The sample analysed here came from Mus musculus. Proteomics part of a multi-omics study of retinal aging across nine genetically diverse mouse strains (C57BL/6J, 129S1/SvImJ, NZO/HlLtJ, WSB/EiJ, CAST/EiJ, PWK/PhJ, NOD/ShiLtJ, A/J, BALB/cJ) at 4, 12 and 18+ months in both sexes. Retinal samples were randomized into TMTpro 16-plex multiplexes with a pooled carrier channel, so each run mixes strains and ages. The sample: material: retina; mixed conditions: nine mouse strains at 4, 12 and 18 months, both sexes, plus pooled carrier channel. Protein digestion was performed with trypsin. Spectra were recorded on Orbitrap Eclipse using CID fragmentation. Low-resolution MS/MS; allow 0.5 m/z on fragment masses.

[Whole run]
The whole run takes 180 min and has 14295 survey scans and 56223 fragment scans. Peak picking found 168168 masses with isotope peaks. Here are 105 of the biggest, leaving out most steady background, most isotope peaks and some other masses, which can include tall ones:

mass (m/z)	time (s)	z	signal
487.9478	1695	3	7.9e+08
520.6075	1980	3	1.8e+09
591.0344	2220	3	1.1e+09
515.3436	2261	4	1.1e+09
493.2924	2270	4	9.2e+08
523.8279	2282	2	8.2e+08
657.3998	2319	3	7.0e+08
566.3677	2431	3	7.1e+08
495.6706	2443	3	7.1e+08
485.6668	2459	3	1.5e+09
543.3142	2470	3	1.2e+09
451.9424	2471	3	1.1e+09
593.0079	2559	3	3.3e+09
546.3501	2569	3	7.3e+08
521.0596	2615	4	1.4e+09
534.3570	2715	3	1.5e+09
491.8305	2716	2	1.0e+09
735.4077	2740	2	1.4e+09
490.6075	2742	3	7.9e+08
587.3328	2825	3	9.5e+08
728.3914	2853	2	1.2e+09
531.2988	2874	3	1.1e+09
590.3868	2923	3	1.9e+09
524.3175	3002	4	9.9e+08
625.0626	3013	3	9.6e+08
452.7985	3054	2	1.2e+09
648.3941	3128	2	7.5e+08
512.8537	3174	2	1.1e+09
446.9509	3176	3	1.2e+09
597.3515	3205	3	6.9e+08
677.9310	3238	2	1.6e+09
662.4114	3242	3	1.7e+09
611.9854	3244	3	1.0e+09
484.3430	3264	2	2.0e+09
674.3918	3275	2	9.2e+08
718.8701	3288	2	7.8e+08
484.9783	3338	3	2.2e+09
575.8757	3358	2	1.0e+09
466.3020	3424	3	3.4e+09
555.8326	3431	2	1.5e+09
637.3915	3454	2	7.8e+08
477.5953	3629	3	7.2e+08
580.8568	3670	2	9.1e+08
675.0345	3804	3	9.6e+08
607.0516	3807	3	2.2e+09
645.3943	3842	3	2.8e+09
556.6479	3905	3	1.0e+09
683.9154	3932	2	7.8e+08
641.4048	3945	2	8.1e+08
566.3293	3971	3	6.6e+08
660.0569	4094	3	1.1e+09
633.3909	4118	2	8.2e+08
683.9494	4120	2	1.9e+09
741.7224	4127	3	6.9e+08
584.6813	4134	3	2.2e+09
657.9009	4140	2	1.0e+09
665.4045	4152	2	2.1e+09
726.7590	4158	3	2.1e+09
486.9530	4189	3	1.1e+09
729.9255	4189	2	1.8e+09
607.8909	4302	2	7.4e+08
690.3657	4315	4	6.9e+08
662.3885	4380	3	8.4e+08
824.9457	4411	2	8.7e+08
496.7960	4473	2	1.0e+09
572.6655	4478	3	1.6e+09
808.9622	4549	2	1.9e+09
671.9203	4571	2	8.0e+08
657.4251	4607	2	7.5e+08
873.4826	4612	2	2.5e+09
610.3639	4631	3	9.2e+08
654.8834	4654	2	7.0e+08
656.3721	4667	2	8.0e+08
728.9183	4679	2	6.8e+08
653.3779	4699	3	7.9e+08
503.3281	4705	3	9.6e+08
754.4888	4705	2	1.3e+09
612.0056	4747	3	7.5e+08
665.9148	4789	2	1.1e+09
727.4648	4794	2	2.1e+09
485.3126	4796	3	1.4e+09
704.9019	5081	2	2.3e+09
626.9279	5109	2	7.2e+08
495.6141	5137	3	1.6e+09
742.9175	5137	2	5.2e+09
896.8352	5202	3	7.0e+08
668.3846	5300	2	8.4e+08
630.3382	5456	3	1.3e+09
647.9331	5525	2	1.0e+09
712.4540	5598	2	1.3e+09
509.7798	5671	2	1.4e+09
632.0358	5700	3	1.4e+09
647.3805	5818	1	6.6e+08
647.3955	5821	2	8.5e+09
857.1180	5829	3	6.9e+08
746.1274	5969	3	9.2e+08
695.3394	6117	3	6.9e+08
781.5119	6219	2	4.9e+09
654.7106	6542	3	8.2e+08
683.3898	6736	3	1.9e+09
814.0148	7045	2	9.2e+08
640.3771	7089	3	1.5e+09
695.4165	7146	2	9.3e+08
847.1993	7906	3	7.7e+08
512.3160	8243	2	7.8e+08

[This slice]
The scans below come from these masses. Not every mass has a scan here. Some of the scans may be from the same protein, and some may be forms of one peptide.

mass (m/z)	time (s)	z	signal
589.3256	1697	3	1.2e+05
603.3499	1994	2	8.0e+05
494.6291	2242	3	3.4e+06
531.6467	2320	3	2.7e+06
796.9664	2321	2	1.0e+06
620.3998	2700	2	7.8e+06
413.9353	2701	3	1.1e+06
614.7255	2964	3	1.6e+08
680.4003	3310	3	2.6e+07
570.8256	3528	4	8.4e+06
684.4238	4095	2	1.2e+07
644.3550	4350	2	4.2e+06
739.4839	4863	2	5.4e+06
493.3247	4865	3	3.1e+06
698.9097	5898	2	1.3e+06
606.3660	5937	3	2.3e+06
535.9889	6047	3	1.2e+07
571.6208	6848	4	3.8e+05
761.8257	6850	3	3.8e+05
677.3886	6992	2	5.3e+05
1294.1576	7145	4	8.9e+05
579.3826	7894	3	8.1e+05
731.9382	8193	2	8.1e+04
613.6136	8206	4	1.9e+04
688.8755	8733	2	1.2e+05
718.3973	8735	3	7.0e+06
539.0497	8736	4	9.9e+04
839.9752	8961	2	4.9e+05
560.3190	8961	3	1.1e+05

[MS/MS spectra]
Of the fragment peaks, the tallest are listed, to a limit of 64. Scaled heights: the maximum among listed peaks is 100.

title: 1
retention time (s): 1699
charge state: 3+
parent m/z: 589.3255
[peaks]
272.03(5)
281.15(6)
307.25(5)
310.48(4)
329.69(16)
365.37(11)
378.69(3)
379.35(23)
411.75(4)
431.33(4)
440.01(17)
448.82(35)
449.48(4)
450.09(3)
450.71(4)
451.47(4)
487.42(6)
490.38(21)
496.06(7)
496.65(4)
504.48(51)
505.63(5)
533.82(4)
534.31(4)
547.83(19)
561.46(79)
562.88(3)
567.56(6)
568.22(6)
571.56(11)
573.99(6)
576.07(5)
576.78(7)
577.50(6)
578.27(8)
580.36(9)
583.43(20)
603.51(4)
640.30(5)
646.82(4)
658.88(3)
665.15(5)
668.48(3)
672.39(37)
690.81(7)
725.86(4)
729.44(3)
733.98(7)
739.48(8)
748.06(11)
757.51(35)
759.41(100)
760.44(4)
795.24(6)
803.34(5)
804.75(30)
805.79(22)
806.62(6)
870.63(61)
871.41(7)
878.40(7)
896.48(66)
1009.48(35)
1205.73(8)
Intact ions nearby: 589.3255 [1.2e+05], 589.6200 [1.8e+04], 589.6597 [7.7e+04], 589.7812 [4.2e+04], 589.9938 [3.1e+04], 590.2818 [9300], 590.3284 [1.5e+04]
Top candidate: (tmtpro)-QQPVIHSGQTNPR, 99%
From: Pancreatic progenitor cell differentiation and proliferation factor (Ppdpf, Q9CR37)
Interpreted peaks: 487.42 = y4; 672.39 = y6; 759.41 = y7; 896.48 = y8; 448.82 = y8 2+; 1009.48 = y9; 1205.73 = y11; 603.51 = y11 2+; 561.46 = b2; 329.69 = b3 2+; 757.51 = b4; 379.35 = b4 2+; 870.63 = b5; 504.48 = b6 2+; 547.83 = b7 2+; 748.06 = b11 2+; 583.43 = precursor-H2O 3+; 760.44 = y7 isotope

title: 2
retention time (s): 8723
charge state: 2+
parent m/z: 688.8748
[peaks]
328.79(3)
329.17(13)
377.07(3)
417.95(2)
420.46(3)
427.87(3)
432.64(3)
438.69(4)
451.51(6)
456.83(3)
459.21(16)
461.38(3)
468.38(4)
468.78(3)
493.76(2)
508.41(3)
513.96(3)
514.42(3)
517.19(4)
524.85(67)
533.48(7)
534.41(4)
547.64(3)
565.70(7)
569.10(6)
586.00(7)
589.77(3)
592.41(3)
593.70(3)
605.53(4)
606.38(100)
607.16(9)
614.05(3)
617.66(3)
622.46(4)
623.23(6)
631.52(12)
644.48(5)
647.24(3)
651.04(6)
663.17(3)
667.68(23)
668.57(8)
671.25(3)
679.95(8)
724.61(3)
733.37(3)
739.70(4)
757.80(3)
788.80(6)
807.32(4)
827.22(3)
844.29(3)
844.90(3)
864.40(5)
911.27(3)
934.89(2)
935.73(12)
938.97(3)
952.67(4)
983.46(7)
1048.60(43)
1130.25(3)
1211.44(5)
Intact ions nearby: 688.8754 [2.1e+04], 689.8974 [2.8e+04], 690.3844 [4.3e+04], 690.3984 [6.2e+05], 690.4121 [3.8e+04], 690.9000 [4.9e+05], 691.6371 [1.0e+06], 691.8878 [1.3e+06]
Top candidate: (tmtpro)-DIPFSAIYF, 80%; or something else, 20%
From: Electrogenic aspartate/glutamate antiporter SLC25A12, mitochondrial (Slc25a12, Q8BH59) (or a close relative), if the peptide is right
Interpreted peaks: 329.17 = y2; 844.29 = y7; 533.48 = b2; 864.40 = b5; 935.73 = b6; 1048.60 = b7

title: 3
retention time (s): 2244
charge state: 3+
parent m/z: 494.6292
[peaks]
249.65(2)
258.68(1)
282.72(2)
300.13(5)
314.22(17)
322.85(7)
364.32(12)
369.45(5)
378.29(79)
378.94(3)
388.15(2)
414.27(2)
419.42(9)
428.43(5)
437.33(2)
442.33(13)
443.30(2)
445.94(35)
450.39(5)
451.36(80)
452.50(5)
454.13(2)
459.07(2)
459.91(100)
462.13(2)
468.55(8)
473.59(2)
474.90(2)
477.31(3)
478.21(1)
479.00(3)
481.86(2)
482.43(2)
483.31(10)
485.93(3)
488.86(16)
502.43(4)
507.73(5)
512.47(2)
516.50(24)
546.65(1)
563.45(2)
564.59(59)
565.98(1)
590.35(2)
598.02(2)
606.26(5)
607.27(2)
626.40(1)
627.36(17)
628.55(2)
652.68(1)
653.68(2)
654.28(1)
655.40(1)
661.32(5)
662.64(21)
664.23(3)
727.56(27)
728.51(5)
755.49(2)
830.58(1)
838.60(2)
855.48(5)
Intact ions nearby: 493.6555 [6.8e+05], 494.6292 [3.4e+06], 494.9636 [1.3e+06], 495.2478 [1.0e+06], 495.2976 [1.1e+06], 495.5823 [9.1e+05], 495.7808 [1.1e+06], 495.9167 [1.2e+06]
Top candidate: (tmtpro)-HGQQYLK(tmtpro), 99%
From: Anoctamin-2 (Ano2, Q8CFW1)
Interpreted peaks: 451.36 = y1; 564.59 = y2; 727.56 = y3; 364.32 = y3 2+; 855.48 = y4; 428.43 = y4 2+; 442.33 = b1; 627.36 = b3; 314.22 = b3 2+; 755.49 = b4; 378.29 = b4 2+; 459.91 = b5 2+; 516.50 = b6 2+; 488.86 = precursor-H2O 3+; 443.30 = b1 isotope; 452.50 = y1 isotope; 628.55 = b3 isotope; 728.51 = y3 isotope

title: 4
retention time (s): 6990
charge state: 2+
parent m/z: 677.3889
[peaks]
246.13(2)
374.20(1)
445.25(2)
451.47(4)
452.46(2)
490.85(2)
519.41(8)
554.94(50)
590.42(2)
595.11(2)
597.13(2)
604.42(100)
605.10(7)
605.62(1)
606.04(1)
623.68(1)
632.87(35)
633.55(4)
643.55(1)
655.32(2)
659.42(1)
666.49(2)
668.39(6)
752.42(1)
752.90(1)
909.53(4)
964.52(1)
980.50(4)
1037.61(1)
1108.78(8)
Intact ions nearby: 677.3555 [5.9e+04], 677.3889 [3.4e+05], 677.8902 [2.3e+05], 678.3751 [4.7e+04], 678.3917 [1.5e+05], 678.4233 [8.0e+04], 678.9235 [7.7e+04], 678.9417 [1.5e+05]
Top candidate: (tmtpro)-FTLGSVAGAVGA, 90%
From: Electrogenic aspartate/glutamate antiporter SLC25A12, mitochondrial (Slc25a12, Q8BH59)
Interpreted peaks: 246.13 = y3; 374.20 = y5; 909.53 = b6; 980.50 = b7; 1037.61 = b8; 1108.78 = b9; 668.39 = precursor-H2O 2+

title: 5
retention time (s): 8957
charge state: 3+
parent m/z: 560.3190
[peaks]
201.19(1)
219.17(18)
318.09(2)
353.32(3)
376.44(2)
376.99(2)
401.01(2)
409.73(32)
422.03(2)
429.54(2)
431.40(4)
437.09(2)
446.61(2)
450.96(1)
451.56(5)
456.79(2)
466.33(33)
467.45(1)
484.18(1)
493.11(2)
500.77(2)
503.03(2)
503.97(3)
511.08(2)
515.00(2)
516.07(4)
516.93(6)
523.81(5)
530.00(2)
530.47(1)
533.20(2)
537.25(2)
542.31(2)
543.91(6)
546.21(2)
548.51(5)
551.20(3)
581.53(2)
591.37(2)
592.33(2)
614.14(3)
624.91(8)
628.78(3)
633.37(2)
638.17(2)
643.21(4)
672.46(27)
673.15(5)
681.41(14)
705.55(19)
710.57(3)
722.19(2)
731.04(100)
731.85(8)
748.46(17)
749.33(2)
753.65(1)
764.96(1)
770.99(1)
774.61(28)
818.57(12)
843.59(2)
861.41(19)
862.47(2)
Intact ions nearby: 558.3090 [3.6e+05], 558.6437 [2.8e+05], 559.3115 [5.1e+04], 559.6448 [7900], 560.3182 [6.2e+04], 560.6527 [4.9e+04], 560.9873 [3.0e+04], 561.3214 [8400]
Top candidate: (tmtpro)-ATDLLLDDSLVSL, 99%
From: Peroxiredoxin-5, mitochondrial (Prdx5, P99029)
Interpreted peaks: 219.17 = y2; 431.40 = y4; 633.37 = y6; 748.46 = y7; 861.41 = y8; 376.44 = b1; 705.55 = b4; 818.57 = b5; 409.73 = b5 2+; 466.33 = b6 2+; 624.91 = b9 2+; 681.41 = b10 2+; 731.04 = b11 2+; 774.61 = b12 2+; 515.00 = b7-H2O 2+; 672.46 = b10-H2O 2+; 749.33 = y7 isotope; 862.47 = y8 isotope

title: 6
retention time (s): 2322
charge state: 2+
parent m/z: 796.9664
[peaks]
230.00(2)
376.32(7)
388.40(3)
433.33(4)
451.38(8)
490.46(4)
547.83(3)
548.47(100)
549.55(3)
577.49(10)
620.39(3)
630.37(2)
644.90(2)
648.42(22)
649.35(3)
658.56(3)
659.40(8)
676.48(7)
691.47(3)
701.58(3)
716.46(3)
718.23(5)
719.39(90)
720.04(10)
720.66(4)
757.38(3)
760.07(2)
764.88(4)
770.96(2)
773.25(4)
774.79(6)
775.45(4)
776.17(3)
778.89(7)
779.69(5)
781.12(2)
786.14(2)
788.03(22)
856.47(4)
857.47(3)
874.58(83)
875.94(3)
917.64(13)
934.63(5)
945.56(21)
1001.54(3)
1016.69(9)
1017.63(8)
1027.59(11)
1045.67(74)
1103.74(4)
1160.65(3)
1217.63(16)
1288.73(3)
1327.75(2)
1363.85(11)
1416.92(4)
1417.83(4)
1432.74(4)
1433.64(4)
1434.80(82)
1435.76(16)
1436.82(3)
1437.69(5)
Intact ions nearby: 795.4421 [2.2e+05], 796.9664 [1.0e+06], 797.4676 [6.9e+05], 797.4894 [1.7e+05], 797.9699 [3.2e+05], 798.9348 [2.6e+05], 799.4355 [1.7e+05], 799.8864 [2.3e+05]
Top candidate: (tmtpro)-AGGSAAPTQPK(tmtpro), 99%
From: H1.10 linker histone (H1f10, A0A991ENW0)
Interpreted peaks: 451.38 = y1; 548.47 = y2; 676.48 = y3; 874.58 = y5; 945.56 = y6; 1016.69 = y7; 1103.74 = y8; 1160.65 = y9; 1217.63 = y10; 376.32 = b1; 490.46 = b3; 577.49 = b4; 648.42 = b5; 719.39 = b6; 917.64 = b8; 1045.67 = b9; 658.56 = y3-H2O; 659.40 = y3-NH3; 630.37 = b5-H2O; 701.58 = b6-H2O; 1027.59 = b9-H2O; 620.39 = a5; 691.47 = a6; 788.03 = precursor-H2O 2+; 549.55 = y2 isotope; 649.35 = b5 isotope

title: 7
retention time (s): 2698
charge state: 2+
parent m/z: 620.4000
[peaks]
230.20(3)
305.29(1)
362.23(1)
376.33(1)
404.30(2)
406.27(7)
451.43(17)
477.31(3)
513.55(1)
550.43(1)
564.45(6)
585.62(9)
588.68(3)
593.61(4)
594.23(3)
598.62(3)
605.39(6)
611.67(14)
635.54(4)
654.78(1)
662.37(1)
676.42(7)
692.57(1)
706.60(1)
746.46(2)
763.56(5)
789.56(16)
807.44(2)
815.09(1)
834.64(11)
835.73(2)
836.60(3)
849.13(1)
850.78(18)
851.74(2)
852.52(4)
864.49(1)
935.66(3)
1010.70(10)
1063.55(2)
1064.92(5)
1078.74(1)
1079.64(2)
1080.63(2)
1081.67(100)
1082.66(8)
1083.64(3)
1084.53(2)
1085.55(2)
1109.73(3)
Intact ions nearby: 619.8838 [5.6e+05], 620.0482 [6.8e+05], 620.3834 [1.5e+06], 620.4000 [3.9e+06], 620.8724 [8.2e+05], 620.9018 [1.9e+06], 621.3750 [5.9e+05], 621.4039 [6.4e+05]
Top candidate: (tmtpro)-TAAGAIK(tmtpro), 99%
From: Amino acid permease/ SLC12A domain-containing protein (Slc12a5, Q3TMR9)
Interpreted peaks: 451.43 = y1; 564.45 = y2; 635.54 = y3; 763.56 = y5; 834.64 = y6; 406.27 = b1; 477.31 = b2; 605.39 = b4; 676.42 = b5; 789.56 = b6; 611.67 = precursor-H2O 2+; 835.73 = y6 isotope

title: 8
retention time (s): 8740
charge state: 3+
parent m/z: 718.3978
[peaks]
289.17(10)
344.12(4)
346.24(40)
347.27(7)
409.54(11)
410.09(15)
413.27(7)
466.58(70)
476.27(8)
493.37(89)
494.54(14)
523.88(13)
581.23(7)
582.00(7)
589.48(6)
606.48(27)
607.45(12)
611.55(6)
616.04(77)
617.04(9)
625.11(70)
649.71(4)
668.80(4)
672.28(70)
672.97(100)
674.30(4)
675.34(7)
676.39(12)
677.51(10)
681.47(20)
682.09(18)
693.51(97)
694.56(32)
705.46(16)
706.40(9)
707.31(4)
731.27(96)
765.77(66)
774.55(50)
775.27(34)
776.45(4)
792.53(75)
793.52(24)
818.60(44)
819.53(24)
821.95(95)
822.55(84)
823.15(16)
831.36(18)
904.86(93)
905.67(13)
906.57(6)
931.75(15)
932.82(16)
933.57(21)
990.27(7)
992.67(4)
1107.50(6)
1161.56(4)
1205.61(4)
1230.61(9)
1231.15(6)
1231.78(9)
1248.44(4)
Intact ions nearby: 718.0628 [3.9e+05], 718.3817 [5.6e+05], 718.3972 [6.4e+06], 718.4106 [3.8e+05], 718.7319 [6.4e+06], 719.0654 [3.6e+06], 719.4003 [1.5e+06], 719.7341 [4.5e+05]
Against scan 5, the neutral mass is about 474.24 Da heavier. Recurring here: that scan's b4, b5, b5 2+, b6 2+, b9 2+, b10 2+, b11 2+ and b12 2+. Moved by the same mass: scan 5's y2 to 693.51 (y6 here).
Top candidate: (tmtpro)-ATDLLLDDSLVSLFGNR, 99%
From: Peroxiredoxin-5, mitochondrial (Prdx5, P99029)
Interpreted peaks: 289.17 = y2; 346.24 = y3; 493.37 = y4; 606.48 = y5; 693.51 = y6; 792.53 = y7; 992.67 = y9; 705.46 = b4; 818.60 = b5; 410.09 = b5 2+; 931.75 = b6; 466.58 = b6 2+; 523.88 = b7 2+; 625.11 = b9 2+; 681.47 = b10 2+; 731.27 = b11 2+; 774.55 = b12 2+; 831.36 = b13 2+; 904.86 = b14 2+; 990.27 = b16 2+; 476.27 = y4-NH3; 589.48 = y5-NH3; 676.39 = y6-NH3; 1205.61 = y11-NH3; 616.04 = b9-H2O 2+; 765.77 = b12-H2O 2+; 494.54 = y4 isotope; 607.45 = y5 isotope; 694.56 = y6 isotope; 706.40 = b4 isotope; 793.52 = y7 isotope; 819.53 = b5 isotope

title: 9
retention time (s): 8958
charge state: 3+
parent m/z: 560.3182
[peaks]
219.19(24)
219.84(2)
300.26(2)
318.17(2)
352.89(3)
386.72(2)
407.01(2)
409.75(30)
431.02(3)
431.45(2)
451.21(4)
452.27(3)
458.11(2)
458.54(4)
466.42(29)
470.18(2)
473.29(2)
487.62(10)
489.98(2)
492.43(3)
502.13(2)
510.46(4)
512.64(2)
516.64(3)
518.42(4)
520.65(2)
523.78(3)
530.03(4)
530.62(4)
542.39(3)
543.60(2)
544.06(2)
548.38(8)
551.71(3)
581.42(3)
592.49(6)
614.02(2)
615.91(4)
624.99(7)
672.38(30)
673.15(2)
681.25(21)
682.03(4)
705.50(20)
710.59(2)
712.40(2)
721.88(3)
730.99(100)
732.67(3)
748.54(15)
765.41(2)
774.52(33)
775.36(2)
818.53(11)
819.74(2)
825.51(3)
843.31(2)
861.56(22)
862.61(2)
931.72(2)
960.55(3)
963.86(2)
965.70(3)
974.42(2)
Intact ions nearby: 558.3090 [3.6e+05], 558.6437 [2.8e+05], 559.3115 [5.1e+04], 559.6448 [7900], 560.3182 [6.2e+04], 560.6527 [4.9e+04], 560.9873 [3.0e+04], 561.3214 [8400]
The same precursor as scan 5 and at about the same time. Recurring here: that scan's b6 2+, b9 2+, b10 2+, b11 2+, b12 2+, y2, y7 and y8.
Top candidate: (tmtpro)-ATDLLLDDSLVSL, 99%
From: Peroxiredoxin-5, mitochondrial (Prdx5, P99029)
Interpreted peaks: 219.19 = y2; 518.42 = y5; 748.54 = y7; 861.56 = y8; 592.49 = b3; 705.50 = b4; 818.53 = b5; 409.75 = b5 2+; 466.42 = b6 2+; 581.42 = b8 2+; 624.99 = b9 2+; 681.25 = b10 2+; 730.99 = b11 2+; 774.52 = b12 2+; 300.26 = y3-H2O; 672.38 = b10-H2O 2+; 862.61 = y8 isotope

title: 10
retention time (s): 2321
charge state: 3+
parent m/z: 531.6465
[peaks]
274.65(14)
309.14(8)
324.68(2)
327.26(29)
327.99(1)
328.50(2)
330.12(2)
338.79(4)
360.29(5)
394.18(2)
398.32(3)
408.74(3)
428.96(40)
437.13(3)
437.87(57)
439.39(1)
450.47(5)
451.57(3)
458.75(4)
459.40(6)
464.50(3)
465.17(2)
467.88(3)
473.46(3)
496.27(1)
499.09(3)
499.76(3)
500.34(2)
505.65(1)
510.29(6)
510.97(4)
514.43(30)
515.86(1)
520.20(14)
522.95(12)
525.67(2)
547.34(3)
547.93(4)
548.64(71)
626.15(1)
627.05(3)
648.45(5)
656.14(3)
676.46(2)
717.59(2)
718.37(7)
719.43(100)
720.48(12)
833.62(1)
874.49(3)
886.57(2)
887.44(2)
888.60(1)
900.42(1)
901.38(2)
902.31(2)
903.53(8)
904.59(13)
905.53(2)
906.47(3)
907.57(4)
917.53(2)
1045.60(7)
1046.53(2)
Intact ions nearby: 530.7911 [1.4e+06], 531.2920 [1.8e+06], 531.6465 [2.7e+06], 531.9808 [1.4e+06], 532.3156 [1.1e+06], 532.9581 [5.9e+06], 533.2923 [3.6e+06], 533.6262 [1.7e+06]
Same neutral mass as scan 6, in a different charge state and at about the same time. Shared peaks include that scan's b5, b6, b9, y2 and y5.
Top candidate: (tmtpro)-AGGSAAPTQPK(tmtpro), 99%
From: H1.10 linker histone (H1f10, A0A991ENW0)
Interpreted peaks: 548.64 = y2; 274.65 = y2 2+; 338.79 = y3 2+; 874.49 = y5; 437.87 = y5 2+; 473.46 = y6 2+; 648.45 = b5; 719.43 = b6; 360.29 = b6 2+; 408.74 = b7 2+; 459.40 = b8 2+; 1045.60 = b9; 428.96 = y5-H2O 2+; 514.43 = b9-H2O 2+; 720.48 = b6 isotope; 1046.53 = b9 isotope

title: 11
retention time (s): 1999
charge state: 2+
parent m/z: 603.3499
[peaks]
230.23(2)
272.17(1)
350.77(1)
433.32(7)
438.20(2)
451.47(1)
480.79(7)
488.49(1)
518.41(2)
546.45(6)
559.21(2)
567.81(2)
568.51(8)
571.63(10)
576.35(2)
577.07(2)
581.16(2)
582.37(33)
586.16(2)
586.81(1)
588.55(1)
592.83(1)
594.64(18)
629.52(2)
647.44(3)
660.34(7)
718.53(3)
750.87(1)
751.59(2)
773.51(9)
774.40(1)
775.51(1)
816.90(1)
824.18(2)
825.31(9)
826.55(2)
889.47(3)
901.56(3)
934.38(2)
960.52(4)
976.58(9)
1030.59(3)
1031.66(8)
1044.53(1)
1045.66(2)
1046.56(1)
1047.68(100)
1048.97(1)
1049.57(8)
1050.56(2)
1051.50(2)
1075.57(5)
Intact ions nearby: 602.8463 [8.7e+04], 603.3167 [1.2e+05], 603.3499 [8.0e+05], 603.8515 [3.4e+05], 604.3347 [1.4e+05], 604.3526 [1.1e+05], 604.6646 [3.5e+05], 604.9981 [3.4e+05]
Top candidate: (tmtpro)-QITAGNAAR, 99%
From: Bifunctional phosphoribosylaminoimidazole carboxylase/phosphoribosylaminoimidazole succinocarboxamide synthetase (Paics, Q9DCL9)
Interpreted peaks: 660.34 = y7; 773.51 = y8; 433.32 = b1; 546.45 = b2; 647.44 = b3; 718.53 = b4; 775.51 = b5; 889.47 = b6; 960.52 = b7; 1031.66 = b8; 594.64 = precursor-H2O 2+; 774.40 = y8 isotope

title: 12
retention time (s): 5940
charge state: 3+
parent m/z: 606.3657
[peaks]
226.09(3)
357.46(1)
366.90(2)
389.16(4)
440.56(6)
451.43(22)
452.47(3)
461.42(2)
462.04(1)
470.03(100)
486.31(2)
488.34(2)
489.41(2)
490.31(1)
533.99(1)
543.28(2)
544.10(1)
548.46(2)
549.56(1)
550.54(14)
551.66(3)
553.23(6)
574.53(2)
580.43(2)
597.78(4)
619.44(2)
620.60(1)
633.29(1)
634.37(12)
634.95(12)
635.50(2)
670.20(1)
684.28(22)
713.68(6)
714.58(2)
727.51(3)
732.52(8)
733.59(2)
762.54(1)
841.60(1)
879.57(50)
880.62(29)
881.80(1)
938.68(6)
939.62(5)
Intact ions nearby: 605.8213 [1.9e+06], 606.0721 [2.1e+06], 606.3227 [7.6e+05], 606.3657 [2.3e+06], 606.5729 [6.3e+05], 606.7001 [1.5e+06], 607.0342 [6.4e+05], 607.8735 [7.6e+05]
Top candidate: (tmtpro)-TVNLFPQYVK(tmtpro), 99%
From: Secernin-3 (Scrn3, Q3TMH2)
Interpreted peaks: 451.43 = y1; 550.54 = y2; 713.68 = y3; 938.68 = y5; 470.03 = y5 2+; 732.52 = b4; 879.57 = b5; 440.56 = b5 2+; 634.37 = b8 2+; 684.28 = b9 2+; 452.47 = y1 isotope; 551.66 = y2 isotope; 733.59 = b4 isotope; 880.62 = b5 isotope

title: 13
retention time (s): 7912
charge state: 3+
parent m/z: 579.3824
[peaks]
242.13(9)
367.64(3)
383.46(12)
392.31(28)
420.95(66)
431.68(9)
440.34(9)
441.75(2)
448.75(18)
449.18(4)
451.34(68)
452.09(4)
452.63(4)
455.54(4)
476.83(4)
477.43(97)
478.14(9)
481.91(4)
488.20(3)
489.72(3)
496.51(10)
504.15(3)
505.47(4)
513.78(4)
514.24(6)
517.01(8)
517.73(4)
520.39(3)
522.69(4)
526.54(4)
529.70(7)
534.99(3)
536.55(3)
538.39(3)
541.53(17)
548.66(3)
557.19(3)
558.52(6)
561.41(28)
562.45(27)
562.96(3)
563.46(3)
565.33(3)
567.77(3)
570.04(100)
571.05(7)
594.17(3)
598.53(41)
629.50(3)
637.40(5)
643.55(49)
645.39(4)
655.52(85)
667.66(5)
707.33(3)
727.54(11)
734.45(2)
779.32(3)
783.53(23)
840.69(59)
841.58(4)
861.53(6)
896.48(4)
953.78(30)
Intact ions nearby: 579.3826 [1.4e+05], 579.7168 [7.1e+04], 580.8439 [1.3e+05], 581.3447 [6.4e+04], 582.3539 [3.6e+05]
Top candidate: (tmtpro)-VIPLIIQGFK(tmtpro), 99%
From: Selenide, water dikinase 1 (Sephs1, Q8BH69)
Interpreted peaks: 451.34 = y1; 598.53 = y2; 655.52 = y3; 783.53 = y4; 392.31 = y4 2+; 448.75 = y5 2+; 505.47 = y6 2+; 727.54 = b4; 840.69 = b5; 420.95 = b5 2+; 953.78 = b6; 477.43 = b6 2+; 541.53 = b7 2+; 570.04 = b8 2+; 643.55 = b9 2+; 841.58 = b5 isotope

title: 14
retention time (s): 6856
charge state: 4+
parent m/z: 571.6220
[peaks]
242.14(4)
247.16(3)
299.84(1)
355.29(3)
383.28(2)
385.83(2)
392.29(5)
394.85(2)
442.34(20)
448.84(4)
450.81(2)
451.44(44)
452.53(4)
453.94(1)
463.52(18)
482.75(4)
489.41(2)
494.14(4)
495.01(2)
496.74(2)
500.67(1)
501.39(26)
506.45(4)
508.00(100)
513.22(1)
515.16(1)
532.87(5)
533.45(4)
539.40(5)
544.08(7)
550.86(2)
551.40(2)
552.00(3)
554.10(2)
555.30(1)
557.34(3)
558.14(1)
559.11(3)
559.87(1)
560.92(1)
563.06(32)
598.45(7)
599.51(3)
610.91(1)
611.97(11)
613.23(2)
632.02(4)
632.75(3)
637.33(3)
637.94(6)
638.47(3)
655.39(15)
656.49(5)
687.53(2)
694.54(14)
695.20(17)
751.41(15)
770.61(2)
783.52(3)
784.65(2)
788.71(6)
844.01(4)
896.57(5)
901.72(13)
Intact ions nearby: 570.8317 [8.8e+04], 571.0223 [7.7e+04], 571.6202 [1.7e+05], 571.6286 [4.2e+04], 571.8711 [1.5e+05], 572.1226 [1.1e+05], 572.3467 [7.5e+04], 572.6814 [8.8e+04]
Compared with scan 13, this peptide measures about 547.33 Da heavier. The peaks in common include that scan's y1, y2, y3 and y4. Shifted by that mass, divided by the ion's charge: that scan's b5 2+ to 694.54 (b7 2+ here), b6 2+ to 751.41 (b8 2+ here).
Top candidate: (tmtpro)-DK(tmtpro)VIPLIIQGFK(tmtpro), 99%
From: Selenide, water dikinase 1 (Sephs1, Q8BH69)
Interpreted peaks: 451.44 = y1; 598.45 = y2; 655.39 = y3; 783.52 = y4; 896.57 = y5; 637.94 = b6 2+; 694.54 = b7 2+; 751.41 = b8 2+; 452.53 = y1 isotope; 599.51 = y2 isotope; 656.49 = y3 isotope; 784.65 = y4 isotope

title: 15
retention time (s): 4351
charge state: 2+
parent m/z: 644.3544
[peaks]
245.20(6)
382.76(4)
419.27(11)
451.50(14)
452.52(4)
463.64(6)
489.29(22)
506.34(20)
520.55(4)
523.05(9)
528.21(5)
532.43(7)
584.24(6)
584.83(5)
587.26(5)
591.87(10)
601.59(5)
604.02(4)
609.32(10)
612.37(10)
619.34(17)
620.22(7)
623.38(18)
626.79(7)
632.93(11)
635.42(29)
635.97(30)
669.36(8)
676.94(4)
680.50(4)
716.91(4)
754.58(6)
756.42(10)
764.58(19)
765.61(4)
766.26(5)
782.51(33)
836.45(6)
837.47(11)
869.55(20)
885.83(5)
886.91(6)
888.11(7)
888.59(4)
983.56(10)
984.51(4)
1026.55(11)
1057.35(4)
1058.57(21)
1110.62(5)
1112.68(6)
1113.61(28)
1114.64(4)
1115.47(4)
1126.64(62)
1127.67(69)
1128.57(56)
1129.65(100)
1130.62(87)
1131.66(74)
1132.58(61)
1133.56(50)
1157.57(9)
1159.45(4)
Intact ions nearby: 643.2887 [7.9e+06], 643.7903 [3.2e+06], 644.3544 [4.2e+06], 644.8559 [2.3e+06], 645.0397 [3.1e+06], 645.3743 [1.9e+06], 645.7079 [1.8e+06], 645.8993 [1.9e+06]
Top candidate: (tmtpro)-NLSYPFSR, 99%
From: Anoctamin-2 (Ano2, Q8CFW1)
Interpreted peaks: 506.34 = y4; 669.36 = y5; 756.42 = y6; 869.55 = y7; 419.27 = b1; 532.43 = b2; 619.34 = b3; 782.51 = b4; 1026.55 = b6; 1113.61 = b7; 245.20 = y2-NH3; 489.29 = y4-NH3; 635.42 = precursor-H2O 2+; 620.22 = b3 isotope; 1114.64 = b7 isotope

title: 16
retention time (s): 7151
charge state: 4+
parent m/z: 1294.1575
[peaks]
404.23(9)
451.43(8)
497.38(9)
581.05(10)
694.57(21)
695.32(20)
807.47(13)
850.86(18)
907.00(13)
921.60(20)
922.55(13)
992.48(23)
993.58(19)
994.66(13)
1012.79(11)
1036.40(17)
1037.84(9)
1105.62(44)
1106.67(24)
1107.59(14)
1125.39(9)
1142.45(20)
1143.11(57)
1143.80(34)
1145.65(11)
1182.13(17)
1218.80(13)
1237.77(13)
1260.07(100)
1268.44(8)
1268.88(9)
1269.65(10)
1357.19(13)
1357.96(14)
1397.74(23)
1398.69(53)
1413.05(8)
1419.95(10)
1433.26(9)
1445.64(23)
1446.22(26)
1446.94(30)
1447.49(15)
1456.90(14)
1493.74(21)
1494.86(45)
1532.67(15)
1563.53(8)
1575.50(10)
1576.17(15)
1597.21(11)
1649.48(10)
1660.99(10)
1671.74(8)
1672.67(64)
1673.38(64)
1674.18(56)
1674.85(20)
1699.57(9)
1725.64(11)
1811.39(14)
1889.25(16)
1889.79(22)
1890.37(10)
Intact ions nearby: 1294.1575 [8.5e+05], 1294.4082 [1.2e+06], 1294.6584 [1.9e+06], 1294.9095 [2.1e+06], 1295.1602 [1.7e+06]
Top candidate: (tmtpro)-FEIINAIYEPTEEEC(cam)EWK(tmtpro)PDEEDEVSEELK(tmtpro)EK(tmtpro), 99%
From: Nucleosome assembly protein 1-like 1 (Nap1l1, P28656)
Interpreted peaks: 451.43 = y1; 1012.79 = y3; 1660.99 = y19 2+; 1725.64 = y20 2+; 1889.25 = y23 2+; 1260.07 = y23 3+; 1357.19 = y25 3+; 694.57 = b3; 807.47 = b4; 921.60 = b5; 992.48 = b6; 1105.62 = b7; 1268.88 = b8; 1397.74 = b9; 1494.86 = b10; 1446.22 = b18 2+; 1237.77 = y5-NH3; 922.55 = b5 isotope; 1106.67 = b7 isotope

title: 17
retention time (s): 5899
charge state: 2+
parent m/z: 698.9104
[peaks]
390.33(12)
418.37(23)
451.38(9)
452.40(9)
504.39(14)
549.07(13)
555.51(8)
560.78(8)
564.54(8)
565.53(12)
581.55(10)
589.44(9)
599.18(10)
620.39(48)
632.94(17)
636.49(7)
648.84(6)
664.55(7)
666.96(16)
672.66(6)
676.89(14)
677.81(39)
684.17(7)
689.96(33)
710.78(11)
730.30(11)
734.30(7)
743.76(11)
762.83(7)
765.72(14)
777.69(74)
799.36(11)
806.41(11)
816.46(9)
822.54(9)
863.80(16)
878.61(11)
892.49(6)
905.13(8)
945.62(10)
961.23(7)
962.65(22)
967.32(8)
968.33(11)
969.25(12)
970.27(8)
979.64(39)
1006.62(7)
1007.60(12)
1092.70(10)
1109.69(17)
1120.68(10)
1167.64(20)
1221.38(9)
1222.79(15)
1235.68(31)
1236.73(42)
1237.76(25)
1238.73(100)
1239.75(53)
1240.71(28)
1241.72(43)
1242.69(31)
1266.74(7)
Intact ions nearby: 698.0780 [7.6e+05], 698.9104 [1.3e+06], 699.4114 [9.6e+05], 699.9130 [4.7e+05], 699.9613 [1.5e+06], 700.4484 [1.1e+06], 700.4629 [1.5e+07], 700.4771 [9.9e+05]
Top candidate: (tmtpro)-ISDSVGVFLR, 99%
From: Calcium uniporter protein, mitochondrial (Mcu, Q3UMR5)
Interpreted peaks: 777.69 = y7; 892.49 = y8; 979.64 = y9; 418.37 = b1; 620.39 = b3; 806.41 = b5; 962.65 = b7; 1109.69 = b8; 1222.79 = b9; 390.33 = a1; 689.96 = precursor-H2O 2+

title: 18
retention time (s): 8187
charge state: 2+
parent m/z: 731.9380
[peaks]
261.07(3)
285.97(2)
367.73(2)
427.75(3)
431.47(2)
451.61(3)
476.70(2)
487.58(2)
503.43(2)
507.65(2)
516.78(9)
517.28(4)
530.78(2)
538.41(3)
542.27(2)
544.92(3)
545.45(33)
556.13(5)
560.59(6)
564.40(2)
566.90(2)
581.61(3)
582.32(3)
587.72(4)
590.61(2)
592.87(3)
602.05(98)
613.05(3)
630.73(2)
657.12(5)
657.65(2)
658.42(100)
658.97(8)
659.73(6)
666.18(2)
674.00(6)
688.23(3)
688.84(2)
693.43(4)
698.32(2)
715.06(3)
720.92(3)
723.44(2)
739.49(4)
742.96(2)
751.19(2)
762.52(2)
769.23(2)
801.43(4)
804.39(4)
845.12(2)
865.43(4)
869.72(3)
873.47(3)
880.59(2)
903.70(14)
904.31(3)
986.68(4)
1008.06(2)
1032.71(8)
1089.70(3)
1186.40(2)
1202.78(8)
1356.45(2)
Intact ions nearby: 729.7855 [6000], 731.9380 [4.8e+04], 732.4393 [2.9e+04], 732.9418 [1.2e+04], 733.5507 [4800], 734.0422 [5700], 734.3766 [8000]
Top candidate: (tmtpro)-ATITIVEGILE, 90%
From: Transmembrane glycoprotein NMB (Gpnmb, Q99P91)
Interpreted peaks: 261.07 = y2; 873.47 = y8; 986.68 = y9; 903.70 = b6; 1032.71 = b7; 1089.70 = b8; 1202.78 = b9

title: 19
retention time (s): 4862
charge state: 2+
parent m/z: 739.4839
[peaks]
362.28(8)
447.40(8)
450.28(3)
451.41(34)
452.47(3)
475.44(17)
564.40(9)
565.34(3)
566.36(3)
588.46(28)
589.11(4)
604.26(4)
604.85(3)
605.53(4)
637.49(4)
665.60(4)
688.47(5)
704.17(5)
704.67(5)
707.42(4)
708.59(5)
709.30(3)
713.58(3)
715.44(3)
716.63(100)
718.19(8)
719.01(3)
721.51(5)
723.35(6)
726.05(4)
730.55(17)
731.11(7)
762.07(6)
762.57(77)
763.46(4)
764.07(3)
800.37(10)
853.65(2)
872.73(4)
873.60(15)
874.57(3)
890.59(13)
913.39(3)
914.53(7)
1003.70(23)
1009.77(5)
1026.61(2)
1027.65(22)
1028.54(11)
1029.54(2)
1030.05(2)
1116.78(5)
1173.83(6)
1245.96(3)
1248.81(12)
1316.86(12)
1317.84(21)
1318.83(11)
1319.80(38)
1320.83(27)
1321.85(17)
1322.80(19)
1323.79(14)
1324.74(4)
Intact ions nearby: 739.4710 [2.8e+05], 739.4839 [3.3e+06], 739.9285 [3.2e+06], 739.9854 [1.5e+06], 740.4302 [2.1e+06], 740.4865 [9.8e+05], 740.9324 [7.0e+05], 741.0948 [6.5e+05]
Top candidate: (tmtpro)-GILQPTLK(tmtpro), 99%
From: Phosphatidate cytidylyltransferase 1 (Cds1, P98191)
Interpreted peaks: 451.41 = y1; 564.40 = y2; 665.60 = y3; 762.57 = y4; 890.59 = y5; 1003.70 = y6; 1116.78 = y7; 362.28 = b1; 475.44 = b2; 588.46 = b3; 716.63 = b4; 914.53 = b6; 1027.65 = b7; 873.60 = y5-NH3; 1009.77 = b7-H2O; 447.40 = a2; 688.47 = a4; 730.55 = precursor-H2O 2+; 452.47 = y1 isotope; 565.34 = y2 isotope; 763.46 = y4 isotope; 874.57 = y5-NH3 isotope; 1028.54 = b7 isotope

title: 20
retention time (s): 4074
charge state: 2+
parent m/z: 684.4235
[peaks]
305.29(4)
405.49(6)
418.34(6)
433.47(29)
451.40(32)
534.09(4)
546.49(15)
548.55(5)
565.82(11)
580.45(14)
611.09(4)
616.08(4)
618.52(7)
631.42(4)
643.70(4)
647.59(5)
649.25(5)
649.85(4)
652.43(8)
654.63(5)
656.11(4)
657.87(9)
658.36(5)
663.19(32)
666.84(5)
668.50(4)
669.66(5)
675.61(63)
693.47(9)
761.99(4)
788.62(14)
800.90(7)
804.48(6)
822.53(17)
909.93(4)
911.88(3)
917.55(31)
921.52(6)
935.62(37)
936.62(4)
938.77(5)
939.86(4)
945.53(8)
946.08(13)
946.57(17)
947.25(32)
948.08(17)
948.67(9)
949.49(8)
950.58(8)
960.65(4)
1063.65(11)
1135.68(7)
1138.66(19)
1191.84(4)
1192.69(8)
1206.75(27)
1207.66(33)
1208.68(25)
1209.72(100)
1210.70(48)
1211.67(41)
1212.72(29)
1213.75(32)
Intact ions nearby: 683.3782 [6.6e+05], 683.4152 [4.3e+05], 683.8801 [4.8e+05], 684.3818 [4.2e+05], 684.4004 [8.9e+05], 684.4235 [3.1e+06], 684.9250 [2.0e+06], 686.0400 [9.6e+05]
Top candidate: (tmtpro)-AGLELEK(tmtpro), 95%
From: Anoctamin-2 (Ano2, Q8CFW1)
Interpreted peaks: 451.40 = y1; 580.45 = y2; 693.47 = y3; 822.53 = y4; 935.62 = y5; 546.49 = b3; 788.62 = b5; 917.55 = b6; 804.48 = y4-H2O; 405.49 = a2; 433.47 = b2 or y1-H2O; 675.61 = precursor-H2O 2+; 936.62 = y5 isotope

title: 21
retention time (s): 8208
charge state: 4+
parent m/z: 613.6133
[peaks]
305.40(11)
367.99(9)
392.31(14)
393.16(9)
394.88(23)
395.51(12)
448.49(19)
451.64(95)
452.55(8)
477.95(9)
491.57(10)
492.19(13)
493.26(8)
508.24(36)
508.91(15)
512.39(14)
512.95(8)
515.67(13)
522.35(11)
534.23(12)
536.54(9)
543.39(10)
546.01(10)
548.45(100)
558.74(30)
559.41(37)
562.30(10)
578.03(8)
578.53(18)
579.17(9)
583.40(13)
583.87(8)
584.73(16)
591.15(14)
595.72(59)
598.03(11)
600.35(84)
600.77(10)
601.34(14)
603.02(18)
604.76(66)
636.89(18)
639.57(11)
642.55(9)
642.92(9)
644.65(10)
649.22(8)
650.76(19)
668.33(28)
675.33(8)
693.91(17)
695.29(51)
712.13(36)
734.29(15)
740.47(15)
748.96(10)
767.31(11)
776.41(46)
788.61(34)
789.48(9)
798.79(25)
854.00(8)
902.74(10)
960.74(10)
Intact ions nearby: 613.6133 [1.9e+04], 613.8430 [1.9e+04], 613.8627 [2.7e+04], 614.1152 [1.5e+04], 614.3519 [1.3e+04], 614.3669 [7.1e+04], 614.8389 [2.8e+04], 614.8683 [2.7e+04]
Top candidate: (tmtpro)-DLAALLQSGLPLVSSSSGK(tmtpro), 99%
From: Apoptotic protease-activating factor 1 (Apaf1, O88879)
Interpreted peaks: 451.64 = y1; 595.72 = y3; 712.13 = y12 2+; 776.41 = y13 2+; 604.76 = b3; 788.61 = b5; 798.79 = b13 2+; 491.57 = y2-NH3; 515.67 = b2-H2O or b7 2+; 452.55 = y1 isotope; 789.48 = b5 isotope

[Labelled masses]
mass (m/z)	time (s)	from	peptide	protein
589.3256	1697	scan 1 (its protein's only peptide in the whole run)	(tmtpro)-QQPVIHSGQTNPR	Ppdpf (rests on one peptide)
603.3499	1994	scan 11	(tmtpro)-QITAGNAAR	Paics
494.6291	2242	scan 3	(tmtpro)-HGQQYLK(tmtpro)	Ano2
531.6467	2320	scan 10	(tmtpro)-AGGSAAPTQPK(tmtpro)	H1f10
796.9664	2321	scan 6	(tmtpro)-AGGSAAPTQPK(tmtpro)	H1f10
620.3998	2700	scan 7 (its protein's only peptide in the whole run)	(tmtpro)-TAAGAIK(tmtpro)	Slc12a5 (rests on one peptide)
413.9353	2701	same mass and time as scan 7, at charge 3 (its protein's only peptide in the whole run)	(tmtpro)-TAAGAIK(tmtpro)	Slc12a5 (rests on one peptide)
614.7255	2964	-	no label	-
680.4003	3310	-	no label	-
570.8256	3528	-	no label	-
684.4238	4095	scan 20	(tmtpro)-AGLELEK(tmtpro)	Ano2
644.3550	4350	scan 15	(tmtpro)-NLSYPFSR	Ano2
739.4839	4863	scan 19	(tmtpro)-GILQPTLK(tmtpro)	Cds1
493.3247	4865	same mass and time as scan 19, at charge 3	(tmtpro)-GILQPTLK(tmtpro)	Cds1
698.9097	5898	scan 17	(tmtpro)-ISDSVGVFLR	Mcu
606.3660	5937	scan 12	(tmtpro)-TVNLFPQYVK(tmtpro)	Scrn3
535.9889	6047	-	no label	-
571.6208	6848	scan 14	(tmtpro)-DK(tmtpro)VIPLIIQGFK(tmtpro)	Sephs1
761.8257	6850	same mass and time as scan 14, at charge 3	(tmtpro)-DK(tmtpro)VIPLIIQGFK(tmtpro)	Sephs1
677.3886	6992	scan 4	(tmtpro)-FTLGSVAGAVGA	Slc25a12
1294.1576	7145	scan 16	(tmtpro)-FEIINAIYEPTEEEC(cam)EWK(tmtpro)PDEEDEVSEELK(tmtpro)EK(tmtpro)	Nap1l1
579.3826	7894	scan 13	(tmtpro)-VIPLIIQGFK(tmtpro)	Sephs1
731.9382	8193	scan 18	(tmtpro)-ATITIVEGILE	Gpnmb
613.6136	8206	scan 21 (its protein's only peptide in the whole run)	(tmtpro)-DLAALLQSGLPLVSSSSGK(tmtpro)	Apaf1 (rests on one peptide)
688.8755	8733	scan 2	(tmtpro)-DIPFSAIYF (uncertain)	Slc25a12 (or a close relative), if the peptide is right
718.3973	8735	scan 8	(tmtpro)-ATDLLLDDSLVSLFGNR	Prdx5
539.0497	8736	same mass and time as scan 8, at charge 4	(tmtpro)-ATDLLLDDSLVSLFGNR	Prdx5
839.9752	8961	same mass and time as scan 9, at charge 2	(tmtpro)-ATDLLLDDSLVSL	Prdx5
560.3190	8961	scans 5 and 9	(tmtpro)-ATDLLLDDSLVSL	Prdx5

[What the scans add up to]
- Scans 3, 15 and 20: 3 peptides of Anoctamin-2 (Ano2, Q8CFW1). These scans cover residues 33-39, 169-175 and 250-257 of its 1002 residues.
- Scans 5, 8 and 9: 2 peptides of Peroxiredoxin-5, mitochondrial (Prdx5, P99029). These scans cover residues 156-172 of its 210 residues.
- Scans 13 and 14: 2 peptides of Selenide, water dikinase 1 (Sephs1, Q8BH69). These scans cover residues 138-149 of its 392 residues.